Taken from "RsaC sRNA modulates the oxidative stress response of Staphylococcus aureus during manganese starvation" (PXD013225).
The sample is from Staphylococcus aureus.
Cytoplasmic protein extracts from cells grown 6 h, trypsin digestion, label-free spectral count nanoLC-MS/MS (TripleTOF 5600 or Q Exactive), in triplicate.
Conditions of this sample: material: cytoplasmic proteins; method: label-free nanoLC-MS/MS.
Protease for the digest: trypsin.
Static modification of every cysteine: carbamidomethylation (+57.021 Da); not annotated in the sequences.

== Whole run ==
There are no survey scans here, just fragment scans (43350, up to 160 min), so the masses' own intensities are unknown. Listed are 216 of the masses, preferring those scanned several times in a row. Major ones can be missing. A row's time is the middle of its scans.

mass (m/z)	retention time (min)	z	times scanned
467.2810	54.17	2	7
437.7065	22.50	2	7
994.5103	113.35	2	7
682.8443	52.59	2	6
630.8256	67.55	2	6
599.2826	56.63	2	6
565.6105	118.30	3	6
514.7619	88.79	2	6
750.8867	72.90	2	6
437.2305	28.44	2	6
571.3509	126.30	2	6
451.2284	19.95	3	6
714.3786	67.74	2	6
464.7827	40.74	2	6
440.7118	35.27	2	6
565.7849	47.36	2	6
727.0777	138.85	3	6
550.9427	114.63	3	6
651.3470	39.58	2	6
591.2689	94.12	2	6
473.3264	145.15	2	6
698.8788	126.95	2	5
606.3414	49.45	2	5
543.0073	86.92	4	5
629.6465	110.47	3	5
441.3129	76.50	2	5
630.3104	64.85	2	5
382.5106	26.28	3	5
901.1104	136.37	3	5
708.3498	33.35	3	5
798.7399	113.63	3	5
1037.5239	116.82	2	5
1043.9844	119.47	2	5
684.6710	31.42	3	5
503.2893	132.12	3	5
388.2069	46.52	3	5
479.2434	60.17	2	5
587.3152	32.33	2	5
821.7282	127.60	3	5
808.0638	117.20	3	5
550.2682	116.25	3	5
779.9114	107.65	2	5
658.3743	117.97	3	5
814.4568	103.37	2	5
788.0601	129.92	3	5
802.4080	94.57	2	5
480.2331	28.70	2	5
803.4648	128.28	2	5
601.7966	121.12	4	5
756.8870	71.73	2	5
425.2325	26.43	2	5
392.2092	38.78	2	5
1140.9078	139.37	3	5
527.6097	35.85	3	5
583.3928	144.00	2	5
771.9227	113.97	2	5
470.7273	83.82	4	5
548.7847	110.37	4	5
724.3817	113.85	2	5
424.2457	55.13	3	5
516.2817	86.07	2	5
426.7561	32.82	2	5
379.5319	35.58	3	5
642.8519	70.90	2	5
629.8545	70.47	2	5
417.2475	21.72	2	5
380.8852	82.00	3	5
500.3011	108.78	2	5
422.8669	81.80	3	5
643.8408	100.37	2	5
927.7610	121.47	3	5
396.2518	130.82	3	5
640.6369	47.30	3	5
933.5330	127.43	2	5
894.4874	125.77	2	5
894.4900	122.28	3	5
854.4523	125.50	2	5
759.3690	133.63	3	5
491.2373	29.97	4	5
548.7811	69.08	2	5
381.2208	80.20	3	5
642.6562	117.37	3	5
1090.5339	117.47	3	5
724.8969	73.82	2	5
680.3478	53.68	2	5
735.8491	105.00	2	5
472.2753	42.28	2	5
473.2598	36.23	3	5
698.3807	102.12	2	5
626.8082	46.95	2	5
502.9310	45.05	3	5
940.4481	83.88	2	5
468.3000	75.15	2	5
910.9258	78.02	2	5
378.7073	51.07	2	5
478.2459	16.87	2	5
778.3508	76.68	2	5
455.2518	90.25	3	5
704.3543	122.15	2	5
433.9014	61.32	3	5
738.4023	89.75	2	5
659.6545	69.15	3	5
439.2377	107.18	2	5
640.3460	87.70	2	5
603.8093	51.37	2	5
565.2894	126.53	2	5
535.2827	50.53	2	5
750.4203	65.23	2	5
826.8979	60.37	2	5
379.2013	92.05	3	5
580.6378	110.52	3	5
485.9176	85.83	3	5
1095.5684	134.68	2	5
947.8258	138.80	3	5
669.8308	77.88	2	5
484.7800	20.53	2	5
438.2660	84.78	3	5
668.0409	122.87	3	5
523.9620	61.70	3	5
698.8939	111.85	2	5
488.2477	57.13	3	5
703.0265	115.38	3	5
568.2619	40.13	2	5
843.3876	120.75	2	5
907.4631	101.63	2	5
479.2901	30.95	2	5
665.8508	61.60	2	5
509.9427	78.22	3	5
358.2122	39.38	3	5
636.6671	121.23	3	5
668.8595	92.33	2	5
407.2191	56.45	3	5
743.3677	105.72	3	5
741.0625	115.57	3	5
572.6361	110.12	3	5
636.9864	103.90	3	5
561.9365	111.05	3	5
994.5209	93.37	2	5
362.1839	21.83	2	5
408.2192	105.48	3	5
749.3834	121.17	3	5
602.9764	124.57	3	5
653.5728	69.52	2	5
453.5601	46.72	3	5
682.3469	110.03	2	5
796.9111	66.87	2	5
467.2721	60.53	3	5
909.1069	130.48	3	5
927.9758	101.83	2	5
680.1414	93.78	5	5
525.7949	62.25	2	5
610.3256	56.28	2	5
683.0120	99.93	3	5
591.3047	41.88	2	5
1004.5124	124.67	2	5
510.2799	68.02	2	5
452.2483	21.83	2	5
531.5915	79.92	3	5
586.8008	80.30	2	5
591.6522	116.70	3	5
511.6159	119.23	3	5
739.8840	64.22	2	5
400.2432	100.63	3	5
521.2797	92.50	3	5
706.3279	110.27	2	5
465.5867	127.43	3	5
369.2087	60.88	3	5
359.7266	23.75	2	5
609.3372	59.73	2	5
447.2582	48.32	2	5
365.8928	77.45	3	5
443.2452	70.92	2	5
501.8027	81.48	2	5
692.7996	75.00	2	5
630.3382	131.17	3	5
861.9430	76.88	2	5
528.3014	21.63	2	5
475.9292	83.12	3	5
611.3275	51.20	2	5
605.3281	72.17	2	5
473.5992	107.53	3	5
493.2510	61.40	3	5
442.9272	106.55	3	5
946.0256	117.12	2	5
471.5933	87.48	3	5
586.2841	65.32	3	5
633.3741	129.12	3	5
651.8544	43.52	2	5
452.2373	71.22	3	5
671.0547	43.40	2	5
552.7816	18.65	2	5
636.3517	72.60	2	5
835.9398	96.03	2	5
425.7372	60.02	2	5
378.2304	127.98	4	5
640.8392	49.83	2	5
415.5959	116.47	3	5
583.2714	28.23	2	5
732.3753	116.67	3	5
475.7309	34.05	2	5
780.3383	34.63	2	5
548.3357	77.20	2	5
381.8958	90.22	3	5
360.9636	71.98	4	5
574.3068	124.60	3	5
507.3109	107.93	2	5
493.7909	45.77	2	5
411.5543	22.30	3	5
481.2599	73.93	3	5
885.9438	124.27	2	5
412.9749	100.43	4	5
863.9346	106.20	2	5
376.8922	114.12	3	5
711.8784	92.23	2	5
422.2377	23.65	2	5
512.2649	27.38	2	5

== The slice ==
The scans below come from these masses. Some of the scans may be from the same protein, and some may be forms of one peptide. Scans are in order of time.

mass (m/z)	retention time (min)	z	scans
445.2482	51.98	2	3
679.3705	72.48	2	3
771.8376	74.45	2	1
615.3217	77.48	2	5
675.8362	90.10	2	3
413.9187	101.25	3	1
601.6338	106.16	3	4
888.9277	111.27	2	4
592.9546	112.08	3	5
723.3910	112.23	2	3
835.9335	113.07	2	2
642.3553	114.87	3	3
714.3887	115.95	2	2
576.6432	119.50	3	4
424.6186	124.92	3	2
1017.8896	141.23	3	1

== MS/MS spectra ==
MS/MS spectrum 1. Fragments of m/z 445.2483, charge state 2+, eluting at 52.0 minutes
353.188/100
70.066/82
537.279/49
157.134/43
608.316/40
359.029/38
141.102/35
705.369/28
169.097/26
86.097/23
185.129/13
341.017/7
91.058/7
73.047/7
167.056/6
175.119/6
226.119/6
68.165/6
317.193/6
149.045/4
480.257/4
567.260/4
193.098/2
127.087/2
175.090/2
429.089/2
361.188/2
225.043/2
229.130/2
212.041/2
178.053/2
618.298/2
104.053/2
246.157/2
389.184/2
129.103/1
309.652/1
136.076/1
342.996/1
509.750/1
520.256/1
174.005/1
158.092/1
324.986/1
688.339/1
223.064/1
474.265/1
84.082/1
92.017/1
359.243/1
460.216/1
Hits:
#1 ALPAGYAAR (very strong, 99%)
Peak annotations: imm. P 70.066, imm. L/I 86.097, imm. Y 136.076, internal PA-CO 141.102, a2 157.134, y1-NH3 158.092, internal PA 169.097, y1 175.119, b2 185.129, internal PAG 226.119, y2-NH3 229.130, y2 246.157, y3 317.193, y7++ 353.188, internal PAGY 389.184, internal PAGYA 460.216, y4 480.257, y5-NH3 520.256, y5 537.279, y6 608.316, y7-NH3 688.339, y7 705.369

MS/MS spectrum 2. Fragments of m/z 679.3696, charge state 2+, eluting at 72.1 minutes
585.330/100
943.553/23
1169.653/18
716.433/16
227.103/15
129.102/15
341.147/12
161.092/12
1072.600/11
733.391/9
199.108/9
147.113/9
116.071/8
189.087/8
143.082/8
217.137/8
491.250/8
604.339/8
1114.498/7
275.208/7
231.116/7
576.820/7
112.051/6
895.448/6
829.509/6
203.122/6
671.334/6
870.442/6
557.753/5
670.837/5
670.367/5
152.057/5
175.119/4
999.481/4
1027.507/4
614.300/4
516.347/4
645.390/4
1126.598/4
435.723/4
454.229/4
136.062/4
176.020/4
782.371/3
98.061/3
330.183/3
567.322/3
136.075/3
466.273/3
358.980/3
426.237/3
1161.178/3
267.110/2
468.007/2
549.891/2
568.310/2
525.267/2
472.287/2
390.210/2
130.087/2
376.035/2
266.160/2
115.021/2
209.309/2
Hits:
#1 STPENLAEQIKK (very strong, 99%)
Peak annotations: y1-H2O 129.102, y1-NH3 130.087, y1 147.113, a2 161.092, b2 189.087, internal TP 199.108, internal PE 227.103, y2 275.208, internal PEN 341.147, internal PENL 454.229, y8++ 472.287, y4 516.347, internal PENLA 525.267, y10-NH3++ 576.820, y10++ 585.330, y5 645.390, precursor-H2O++ 670.367, y6 716.433, y7 829.509, y8 943.553, y9 1072.600, y10 1169.653
Likely interfering peptide: MLDEHEITSQR, charge 2, m/z 679.82; its peaks: y1 175.119, y3 390.210, y5 604.339, y7 870.442, y8 999.481

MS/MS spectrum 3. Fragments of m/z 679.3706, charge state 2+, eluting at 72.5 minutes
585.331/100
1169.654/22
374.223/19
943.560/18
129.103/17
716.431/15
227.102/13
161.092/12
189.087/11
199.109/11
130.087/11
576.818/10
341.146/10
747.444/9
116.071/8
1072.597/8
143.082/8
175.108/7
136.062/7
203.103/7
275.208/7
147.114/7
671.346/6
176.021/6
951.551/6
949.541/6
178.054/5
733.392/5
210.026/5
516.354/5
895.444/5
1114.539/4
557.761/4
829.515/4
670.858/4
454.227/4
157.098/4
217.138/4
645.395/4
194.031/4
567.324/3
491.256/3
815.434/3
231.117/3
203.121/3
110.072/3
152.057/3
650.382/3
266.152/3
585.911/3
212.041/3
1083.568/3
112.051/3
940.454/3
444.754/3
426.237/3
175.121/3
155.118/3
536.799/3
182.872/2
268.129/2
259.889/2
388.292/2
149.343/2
The same precursor as scan 2 and at about the same time. The peaks in common include that scan's y4, y5, y6, y7, y8, y9, y10 and y10++.
Hits:
#1 STPENLAEQIKK (very strong, 99%)
Peak annotations: y1-H2O 129.103, y1-NH3 130.087, y1 147.114, a2 161.092, b2 189.087, internal TP 199.109, internal PE 227.102, b3-H2O 268.129, y2 275.208, internal PEN 341.146, y3 388.292, internal PENL 454.227, y4 516.354, y9++ 536.799, y10-NH3++ 576.818, y10++ 585.331, y5 645.395, precursor-NH3++ 670.858, y6 716.431, y7 829.515, y8 943.560, y9 1072.597, y10 1169.654

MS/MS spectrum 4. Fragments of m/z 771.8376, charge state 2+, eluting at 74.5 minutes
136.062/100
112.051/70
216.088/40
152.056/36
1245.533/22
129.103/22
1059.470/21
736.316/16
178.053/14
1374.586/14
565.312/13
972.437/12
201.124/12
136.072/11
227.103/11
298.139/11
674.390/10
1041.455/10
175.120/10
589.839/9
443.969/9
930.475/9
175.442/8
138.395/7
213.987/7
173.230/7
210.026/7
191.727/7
Hits:
#1 APEGESYEDVYQR (very strong, 99%)
Peak annotations: y1 175.120, b3 298.139, y4 565.312, y12++ 736.316, y7 972.437, y8-H2O 1041.455, y8 1059.470, y10 1245.533, y11 1374.586

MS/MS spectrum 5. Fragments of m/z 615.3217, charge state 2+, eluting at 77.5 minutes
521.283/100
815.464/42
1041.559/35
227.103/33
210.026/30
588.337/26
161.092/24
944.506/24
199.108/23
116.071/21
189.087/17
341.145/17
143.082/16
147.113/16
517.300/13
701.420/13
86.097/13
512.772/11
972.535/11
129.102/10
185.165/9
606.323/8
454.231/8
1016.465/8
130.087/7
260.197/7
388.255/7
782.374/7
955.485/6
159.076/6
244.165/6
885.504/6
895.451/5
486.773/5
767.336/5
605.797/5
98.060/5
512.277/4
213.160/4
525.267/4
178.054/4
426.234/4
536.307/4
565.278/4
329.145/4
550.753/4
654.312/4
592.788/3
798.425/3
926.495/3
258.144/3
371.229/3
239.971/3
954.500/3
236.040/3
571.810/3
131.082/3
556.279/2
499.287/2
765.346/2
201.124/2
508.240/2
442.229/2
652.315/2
Against scan 2, this peptide measures about 128.10 Da lighter. Recurring here: that scan's b2 and y1. Moved by the same mass: that scan's y4 to 388.255 (y3 here), y5 to 517.300 (y4 here), y6 to 588.337 (y5 here), y7 to 701.420 (y6 here), y8 to 815.464 (y7 here).
Hits:
#1 STPENLAEQIK (very strong, 99%)
Peak annotations: imm. L/I 86.097, y1-H2O 129.102, y1-NH3 130.087, y1 147.113, a2 161.092, b2 189.087, internal TP 199.108, internal PE 227.103, a3 258.144, y2 260.197, internal AEQ 329.145, internal PEN 341.145, y3-NH3 371.229, y3 388.255, internal LAEQ 442.229, internal PENL 454.231, y4-H2O 499.287, y9-H2O++ 512.277, y9-NH3++ 512.772, y4 517.300, y9++ 521.283, internal PENLA 525.267, y10++ 571.810, y5 588.337, precursor-H2O++ 606.323, internal PENLAE 654.312, y6 701.420, y7 815.464, y8-H2O 926.495, y8 944.506, y9 1041.559

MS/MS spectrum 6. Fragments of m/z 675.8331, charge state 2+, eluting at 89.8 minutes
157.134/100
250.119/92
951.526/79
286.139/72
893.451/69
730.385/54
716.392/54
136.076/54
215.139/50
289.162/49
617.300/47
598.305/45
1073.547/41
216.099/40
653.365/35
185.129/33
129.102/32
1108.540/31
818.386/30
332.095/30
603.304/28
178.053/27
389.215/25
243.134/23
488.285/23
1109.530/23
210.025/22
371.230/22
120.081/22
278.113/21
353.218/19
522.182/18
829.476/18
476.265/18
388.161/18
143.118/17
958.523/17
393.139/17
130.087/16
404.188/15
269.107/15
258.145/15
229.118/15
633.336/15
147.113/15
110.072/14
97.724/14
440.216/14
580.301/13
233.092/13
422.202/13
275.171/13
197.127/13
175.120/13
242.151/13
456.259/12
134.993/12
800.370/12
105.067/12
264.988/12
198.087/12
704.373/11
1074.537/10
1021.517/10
Hits:
#1 NYDEIIDVNQK (very strong, 99%)
Peak annotations: y1-H2O 129.102, y1-NH3 130.087, imm. Y 136.076, y1 147.113, a2 250.119, y2-NH3 258.145, y2 275.171, b2 278.113, y3 389.215, b3 393.139, y4 488.285, b4 522.182, y5 603.304, y6 716.392, y7 829.476, y8 958.523, y9 1073.547
Likely interfering peptide: ELSQYINVDNR, charge 2, m/z 675.84; its peaks: y1 175.120, b2 243.134, y2 289.162, y3 404.188, y5 617.300, y6 730.385, y7 893.451, y9 1108.540

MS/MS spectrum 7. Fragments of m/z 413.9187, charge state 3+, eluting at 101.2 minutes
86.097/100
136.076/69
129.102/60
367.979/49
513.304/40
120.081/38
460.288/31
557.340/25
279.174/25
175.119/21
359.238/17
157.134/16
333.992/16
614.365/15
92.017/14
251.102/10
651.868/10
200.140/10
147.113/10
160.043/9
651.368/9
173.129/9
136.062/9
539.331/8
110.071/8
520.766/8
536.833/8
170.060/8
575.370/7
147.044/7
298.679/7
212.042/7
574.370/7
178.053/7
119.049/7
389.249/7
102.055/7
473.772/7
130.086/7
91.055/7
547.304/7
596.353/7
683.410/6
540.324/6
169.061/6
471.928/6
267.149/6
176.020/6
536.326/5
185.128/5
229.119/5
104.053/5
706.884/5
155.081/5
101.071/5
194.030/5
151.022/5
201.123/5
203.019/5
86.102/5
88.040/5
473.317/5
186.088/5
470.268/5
Hits:
#1 KLGVDLGPTAIR (very strong, 99%)
Peak annotations: imm. L/I 86.097, imm. D 88.040, y1 175.119, y5++ 279.174, y6-H2O++ 298.679, y3 359.238, y4 460.288, b5 513.304, y5-H2O 539.331, y5 557.340, y6-H2O 596.353, y6 614.365, b7 683.410

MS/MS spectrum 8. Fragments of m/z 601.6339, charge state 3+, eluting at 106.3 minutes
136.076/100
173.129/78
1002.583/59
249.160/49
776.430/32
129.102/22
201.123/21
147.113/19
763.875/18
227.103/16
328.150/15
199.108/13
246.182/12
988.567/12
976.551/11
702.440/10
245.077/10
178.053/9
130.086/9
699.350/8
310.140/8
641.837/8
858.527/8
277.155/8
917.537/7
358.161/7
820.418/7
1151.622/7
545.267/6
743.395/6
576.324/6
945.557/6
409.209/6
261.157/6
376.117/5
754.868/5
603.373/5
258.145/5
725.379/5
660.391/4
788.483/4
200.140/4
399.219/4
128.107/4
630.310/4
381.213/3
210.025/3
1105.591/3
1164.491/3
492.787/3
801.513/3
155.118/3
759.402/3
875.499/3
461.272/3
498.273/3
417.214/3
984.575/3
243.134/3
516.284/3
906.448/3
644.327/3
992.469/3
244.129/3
Hits:
#1 YLEDMYAEKDVTVVK (very strong, 99%)
Peak annotations: y1-H2O 129.102, y1-NH3 130.086, imm. Y 136.076, y1 147.113, y3++ 173.129, internal VT 201.123, internal LE 243.134, internal KD 244.129, internal ED 245.077, y2 246.182, a2 249.160, internal EK 258.145, b2 277.155, internal LED 358.161, internal EDM 376.117, y10++ 576.324, y11++ 641.837, y6 660.391, y12++ 699.350, y13-H2O++ 754.868, y13++ 763.875, y7 788.483, y14++ 820.418, y8 917.537, y9 988.567, y10 1151.622

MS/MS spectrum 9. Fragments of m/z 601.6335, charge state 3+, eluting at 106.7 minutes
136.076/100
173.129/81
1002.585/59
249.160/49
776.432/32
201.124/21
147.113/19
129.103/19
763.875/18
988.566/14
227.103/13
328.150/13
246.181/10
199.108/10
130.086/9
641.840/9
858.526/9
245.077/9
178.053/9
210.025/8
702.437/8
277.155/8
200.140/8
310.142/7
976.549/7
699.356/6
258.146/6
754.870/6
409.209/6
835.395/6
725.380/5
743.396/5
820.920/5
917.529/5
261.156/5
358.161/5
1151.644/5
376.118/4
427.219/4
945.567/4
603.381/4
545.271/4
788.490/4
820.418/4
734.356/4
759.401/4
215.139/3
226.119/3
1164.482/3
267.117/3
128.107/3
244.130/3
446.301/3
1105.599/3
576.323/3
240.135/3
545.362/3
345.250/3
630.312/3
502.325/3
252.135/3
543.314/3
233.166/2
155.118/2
The same precursor as scan 8 and at about the same time. Recurring here: scan 8's y7, y8, y9, y10++, y11++, y12++, y13++ and y14++.
Hits:
#1 YLEDMYAEKDVTVVK (very strong, 99%)
Peak annotations: y1-H2O 129.103, y1-NH3 130.086, imm. Y 136.076, y1 147.113, y3++ 173.129, internal VT 201.124, y4-NH3++ 215.139, internal EK-H2O 240.135, internal KD 244.130, internal ED 245.077, y2 246.181, a2 249.160, internal EK 258.146, b2 277.155, y3 345.250, internal LED 358.161, internal EDM 376.118, y4 446.301, y5 545.362, y10++ 576.323, y11++ 641.840, y12++ 699.356, y13-H2O++ 754.870, y13++ 763.875, y7 788.490, y14++ 820.418, y14++ isotope 820.920, y8 917.529, y9 988.566

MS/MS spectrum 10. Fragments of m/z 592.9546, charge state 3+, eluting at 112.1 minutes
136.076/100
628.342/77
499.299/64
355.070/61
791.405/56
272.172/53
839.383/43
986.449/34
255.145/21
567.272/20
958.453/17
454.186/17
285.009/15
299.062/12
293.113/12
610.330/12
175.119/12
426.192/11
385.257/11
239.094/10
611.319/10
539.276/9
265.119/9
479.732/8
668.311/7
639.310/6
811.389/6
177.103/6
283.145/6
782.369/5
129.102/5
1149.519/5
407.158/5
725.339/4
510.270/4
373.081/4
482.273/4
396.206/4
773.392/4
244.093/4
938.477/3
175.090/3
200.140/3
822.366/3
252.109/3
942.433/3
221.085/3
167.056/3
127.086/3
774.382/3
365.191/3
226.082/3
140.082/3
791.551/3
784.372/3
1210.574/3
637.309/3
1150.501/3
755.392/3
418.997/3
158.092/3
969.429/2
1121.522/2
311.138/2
Hits:
#1 AMNHITGGGFYENIPR (very strong, 99%)
Peak annotations: imm. Y 136.076, y1-NH3 158.092, a2 175.090, y1 175.119, internal EN-H2O 226.082, internal EN 244.093, internal NH 252.109, y2-NH3 255.145, internal YE-CO 265.119, y2 272.172, internal FY-CO 283.145, internal YE 293.113, internal FY 311.138, internal NHI 365.191, y3 385.257, y6++ 396.206, internal YEN 407.158, a4 426.192, b4 454.186, y4-NH3 482.273, y4 499.299, a5 539.276, b5 567.272, y5-H2O 610.330, y5-NH3 611.319, y5 628.342, b7 725.339, y6-H2O 773.392, y6-NH3 774.382, b8 782.369, y6 791.405, a9 811.389, b9 839.383, y7 938.477, a10 958.453, b10-NH3 969.429, b10 986.449, a11 1121.522, b11 1149.519, y11 1210.574

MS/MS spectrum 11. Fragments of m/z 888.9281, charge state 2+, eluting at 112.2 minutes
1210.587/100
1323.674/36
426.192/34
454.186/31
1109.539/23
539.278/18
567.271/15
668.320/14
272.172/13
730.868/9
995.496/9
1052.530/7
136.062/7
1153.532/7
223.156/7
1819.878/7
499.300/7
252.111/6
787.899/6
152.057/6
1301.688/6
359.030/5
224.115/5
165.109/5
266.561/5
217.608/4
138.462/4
Same neutral mass as scan 10, at another charge and at about the same time. Recurring here: that scan's b4, b5, y2, y4 and y11.
Hits:
#1 AMNHITGGGFYENIPR (very strong, 99%)
Peak annotations: internal NH-CO 224.115, internal NH 252.111, y2 272.172, a4 426.192, b4 454.186, y4 499.300, a5 539.278, b5 567.271, b6 668.320, y13++ 730.868, y14++ 787.899, y8 995.496, y9 1052.530, y10 1109.539, y11 1210.587, y12 1323.674

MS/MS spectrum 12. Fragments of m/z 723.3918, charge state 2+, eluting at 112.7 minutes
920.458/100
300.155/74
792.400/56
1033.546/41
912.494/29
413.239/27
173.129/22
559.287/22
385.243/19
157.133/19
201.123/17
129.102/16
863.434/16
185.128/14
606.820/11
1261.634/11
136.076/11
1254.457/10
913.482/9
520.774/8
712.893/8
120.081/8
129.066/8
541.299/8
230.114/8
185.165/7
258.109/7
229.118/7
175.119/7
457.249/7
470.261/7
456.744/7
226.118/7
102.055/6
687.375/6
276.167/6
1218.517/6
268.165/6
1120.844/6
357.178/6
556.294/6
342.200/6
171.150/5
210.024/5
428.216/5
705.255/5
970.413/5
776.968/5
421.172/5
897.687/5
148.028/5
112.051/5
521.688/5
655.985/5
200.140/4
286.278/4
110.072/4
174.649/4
Hits:
#1 AIDIIGAPSTFGQR (very strong, 99%)
Peak annotations: imm. F 120.081, internal GA 129.066, a2 157.133, y1 175.119, b2 185.128, internal ID-CO 201.123, internal GAP 226.118, internal ID 229.118, b3 300.155, internal IDI 342.200, internal APST 357.178, a4 385.243, b4 413.239, y7 792.400, y8 863.434, y9 920.458, y10 1033.546

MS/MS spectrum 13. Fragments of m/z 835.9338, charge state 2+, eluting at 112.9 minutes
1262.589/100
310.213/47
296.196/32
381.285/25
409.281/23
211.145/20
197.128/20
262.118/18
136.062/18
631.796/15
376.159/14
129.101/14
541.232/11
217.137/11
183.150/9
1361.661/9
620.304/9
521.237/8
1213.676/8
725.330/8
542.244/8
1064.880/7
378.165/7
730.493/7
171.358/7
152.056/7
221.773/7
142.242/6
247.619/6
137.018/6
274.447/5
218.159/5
Hits:
#1 LPVVPANMQTVMNEK (strong, 90%)
Peak annotations: y1-H2O 129.101, a2 183.150, internal PV 197.128, b2 211.145, internal PVV 296.196, b3 310.213, a4 381.285, b4 409.281, y4 521.237, internal PANMQ 542.244, y5 620.304, y11++ 631.796, y11 1262.589, y12 1361.661

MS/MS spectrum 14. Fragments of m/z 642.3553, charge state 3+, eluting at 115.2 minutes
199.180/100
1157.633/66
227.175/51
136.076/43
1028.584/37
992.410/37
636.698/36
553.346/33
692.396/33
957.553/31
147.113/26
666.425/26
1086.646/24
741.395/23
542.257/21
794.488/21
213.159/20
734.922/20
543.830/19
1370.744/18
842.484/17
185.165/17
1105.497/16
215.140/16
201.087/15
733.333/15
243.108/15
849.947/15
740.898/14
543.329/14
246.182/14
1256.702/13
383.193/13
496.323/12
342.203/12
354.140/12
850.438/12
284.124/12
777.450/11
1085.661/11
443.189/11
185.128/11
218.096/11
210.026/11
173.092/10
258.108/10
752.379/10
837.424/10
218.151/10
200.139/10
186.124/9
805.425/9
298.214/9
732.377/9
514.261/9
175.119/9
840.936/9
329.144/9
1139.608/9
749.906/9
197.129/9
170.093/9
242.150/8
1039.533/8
Hits:
#1 ILAEQNVEAYQIGHIVK (very strong, 99%)
Peak annotations: imm. Y 136.076, y1 147.113, internal AE-CO 173.092, internal LA 185.128, internal IV-CO 185.165, a2 199.180, internal AE 201.087, internal IV 213.159, b2 227.175, internal QI 242.150, internal QN 243.108, y2 246.182, internal EQ 258.108, b3 298.214, internal AEQ 329.144, internal AEQN 443.189, y4 496.323, y5 553.346, y6 666.425, y13-H2O++ 740.898, y13-NH3++ 741.395, y13++ 749.906, y7 794.488, y14-H2O++ 805.425, y15-H2O++ 840.936, y15++ 849.947, y8 957.553, y9 1028.584, y10 1157.633, y11 1256.702, y12 1370.744

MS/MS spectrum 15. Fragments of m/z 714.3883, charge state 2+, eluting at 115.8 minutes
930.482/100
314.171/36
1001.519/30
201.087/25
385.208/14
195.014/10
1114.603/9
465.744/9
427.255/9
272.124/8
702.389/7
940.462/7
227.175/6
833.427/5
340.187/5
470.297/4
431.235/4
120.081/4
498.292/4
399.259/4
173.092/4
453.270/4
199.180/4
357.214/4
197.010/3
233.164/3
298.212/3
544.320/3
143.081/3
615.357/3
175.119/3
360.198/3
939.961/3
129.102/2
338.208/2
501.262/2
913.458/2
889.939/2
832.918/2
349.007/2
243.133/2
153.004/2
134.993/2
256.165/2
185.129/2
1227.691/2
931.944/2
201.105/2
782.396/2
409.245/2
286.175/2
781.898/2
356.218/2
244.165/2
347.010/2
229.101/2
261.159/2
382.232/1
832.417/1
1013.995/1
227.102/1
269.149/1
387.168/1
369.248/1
Hits:
#1 AELLAPMSAIAGQR (very strong, 99%)
Peak annotations: a2 173.092, y1 175.119, internal LA 185.129, internal LL-CO 199.180, b2 201.087, internal PM-CO 201.105, internal LL 227.175, internal PM 229.101, internal EL 243.133, internal AIA 256.165, a3 286.175, internal LLA 298.212, b3 314.171, internal ELL-H2O 338.208, internal ELL 356.218, y3 360.198, internal APMS 387.168, a4 399.259, b4-H2O 409.245, b4 427.255, y4 431.235, y9++ 465.744, a5 470.297, b5 498.292, y10++ 501.262, y5 544.320, y6 615.357, y7 702.389, y8 833.427, y9-NH3 913.458, y9 930.482, y10 1001.519, y11 1114.603, y12 1227.691

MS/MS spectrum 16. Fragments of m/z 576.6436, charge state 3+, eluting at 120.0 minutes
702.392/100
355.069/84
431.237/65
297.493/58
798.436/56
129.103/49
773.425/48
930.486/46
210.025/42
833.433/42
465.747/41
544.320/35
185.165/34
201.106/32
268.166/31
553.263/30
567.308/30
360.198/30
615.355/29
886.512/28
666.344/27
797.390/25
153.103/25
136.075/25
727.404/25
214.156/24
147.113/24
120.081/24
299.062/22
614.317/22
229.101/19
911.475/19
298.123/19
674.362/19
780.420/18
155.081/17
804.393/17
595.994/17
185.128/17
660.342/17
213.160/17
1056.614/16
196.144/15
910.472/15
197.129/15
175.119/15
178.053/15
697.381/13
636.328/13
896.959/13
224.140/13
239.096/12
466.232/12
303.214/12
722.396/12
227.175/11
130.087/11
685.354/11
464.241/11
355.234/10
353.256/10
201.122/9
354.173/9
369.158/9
Relative to scan 15, the neutral mass is about 300.15 Da heavier. Shared peaks include scan 15's y3, y4, y5, y6, y7, y8, y9 and y9++. Moved by the same mass: scan 15's b3 to 614.317 (b6 here), b4 to 727.404 (b7 here), b5 to 798.436 (b8 here).
Hits:
#1 N[+0.9840]GKAELLAPMSAIAGQR (strong, 95%)
Peak annotations: y1 175.119, b4-H2O 354.173, y3 360.198, y4 431.237, y9++ 465.747, y5 544.320, b6 614.317, y6 615.355, y7-NH3 685.354, y7 702.392, b7 727.404, b8-H2O 780.420, b8 798.436, y8 833.433, y9 930.486

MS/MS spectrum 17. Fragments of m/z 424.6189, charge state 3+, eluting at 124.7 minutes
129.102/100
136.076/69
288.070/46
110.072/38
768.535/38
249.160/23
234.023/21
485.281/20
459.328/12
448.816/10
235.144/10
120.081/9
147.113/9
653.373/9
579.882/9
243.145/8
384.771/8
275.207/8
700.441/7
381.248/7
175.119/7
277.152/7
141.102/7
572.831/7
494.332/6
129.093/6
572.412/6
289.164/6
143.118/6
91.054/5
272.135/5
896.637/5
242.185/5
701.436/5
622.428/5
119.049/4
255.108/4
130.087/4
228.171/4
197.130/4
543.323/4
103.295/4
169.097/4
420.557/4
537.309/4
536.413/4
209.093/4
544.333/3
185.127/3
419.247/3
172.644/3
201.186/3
Hits:
#1 LYVKPVLALKK (very strong, 99%)
Peak annotations: y1-H2O 129.102, y1-NH3 130.087, imm. Y 136.076, y1 147.113, a2 249.160, y2 275.207, b2 277.152, internal PVLA 381.248, y7++ 384.771, y8++ 448.816, y4 459.328, internal PVLAL 494.332, y5 572.412, y10++ 579.882, internal PVLALK 622.428, b6 700.441, y7 768.535, y8 896.637

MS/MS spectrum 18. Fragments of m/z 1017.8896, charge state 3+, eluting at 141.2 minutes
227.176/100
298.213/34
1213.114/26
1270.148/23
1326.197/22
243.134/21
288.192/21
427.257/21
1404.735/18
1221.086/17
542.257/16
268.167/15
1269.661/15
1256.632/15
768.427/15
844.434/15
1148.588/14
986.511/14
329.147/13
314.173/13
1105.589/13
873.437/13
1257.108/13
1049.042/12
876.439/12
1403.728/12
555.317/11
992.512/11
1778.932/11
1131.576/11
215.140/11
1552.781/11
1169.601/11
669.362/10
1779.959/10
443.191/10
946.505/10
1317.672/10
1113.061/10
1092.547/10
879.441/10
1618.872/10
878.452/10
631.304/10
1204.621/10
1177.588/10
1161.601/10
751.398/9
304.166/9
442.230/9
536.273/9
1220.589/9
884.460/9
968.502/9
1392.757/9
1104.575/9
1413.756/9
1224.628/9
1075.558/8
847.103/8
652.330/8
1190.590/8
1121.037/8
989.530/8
Hits:
#1 ILAEQNVEAYQIGHIVKNESTAIELLGV (strong, 90%)
Peak annotations: b2 227.176, y3 288.192, b3 298.213, internal LAE 314.173, internal AEQ 329.147, b4 427.257, internal LAEQ 442.230, internal AEQN 443.191, b5 555.317, b6-NH3 652.330, b6 669.362, b7-NH3 751.398, b7 768.427, b8-H2O 879.441, b9 968.502, b19++ 1075.558, b10 1131.576, b21++ 1169.601, b24-NH3++ 1317.672, b24++ 1326.197, y26-NH3++ 1404.735, b16 1778.932

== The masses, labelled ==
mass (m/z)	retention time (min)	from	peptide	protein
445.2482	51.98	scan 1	ALPAGYAAR	purM
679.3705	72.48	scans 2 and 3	STPENLAEQIKK	ald1
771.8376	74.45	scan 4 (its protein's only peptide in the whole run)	APEGESYEDVYQR	phosphoglycerate mutase (2,3-diphosphoglycerate-dependent) (A0A5S9C3J0) (rests on one peptide)
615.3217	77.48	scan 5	STPENLAEQIK	ald1
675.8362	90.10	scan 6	NYDEIIDVNQK	arg
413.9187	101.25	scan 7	KLGVDLGPTAIR	arg
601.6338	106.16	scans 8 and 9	YLEDMYAEKDVTVVK	ald1
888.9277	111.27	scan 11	AMNHITGGGFYENIPR	purM
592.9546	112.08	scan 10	AMNHITGGGFYENIPR	purM
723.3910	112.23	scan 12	AIDIIGAPSTFGQR	arg
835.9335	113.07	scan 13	LPVVPANMQTVMNEK	guaC
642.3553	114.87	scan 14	ILAEQNVEAYQIGHIVK	purM
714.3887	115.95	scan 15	AELLAPMSAIAGQR	ald1
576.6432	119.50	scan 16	N[+0.9840]GKAELLAPMSAIAGQR	ald1
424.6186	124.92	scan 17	LYVKPVLALKK	purM
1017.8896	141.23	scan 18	ILAEQNVEAYQIGHIVKNESTAIELLGV	purM

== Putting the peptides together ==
- Scans 1, 10, 11, 14, 17 and 18: 5 peptides of Phosphoribosylformylglycinamidine cyclo-ligase (purM, P67721). These scans cover residues 224-234, 240-264 and 315-342 of its 342 residues.
- Scans 2, 3, 5, 8, 9, 15 and 16: 5 peptides of Alanine dehydrogenase 1 (ald1, P63478). These scans cover residues 121-137 and 206-232 of its 372 residues.
- Scans 6, 7 and 12: 3 peptides of Arginase (arg, P60087). These scans cover residues 6-31 and 71-81 of its 302 residues.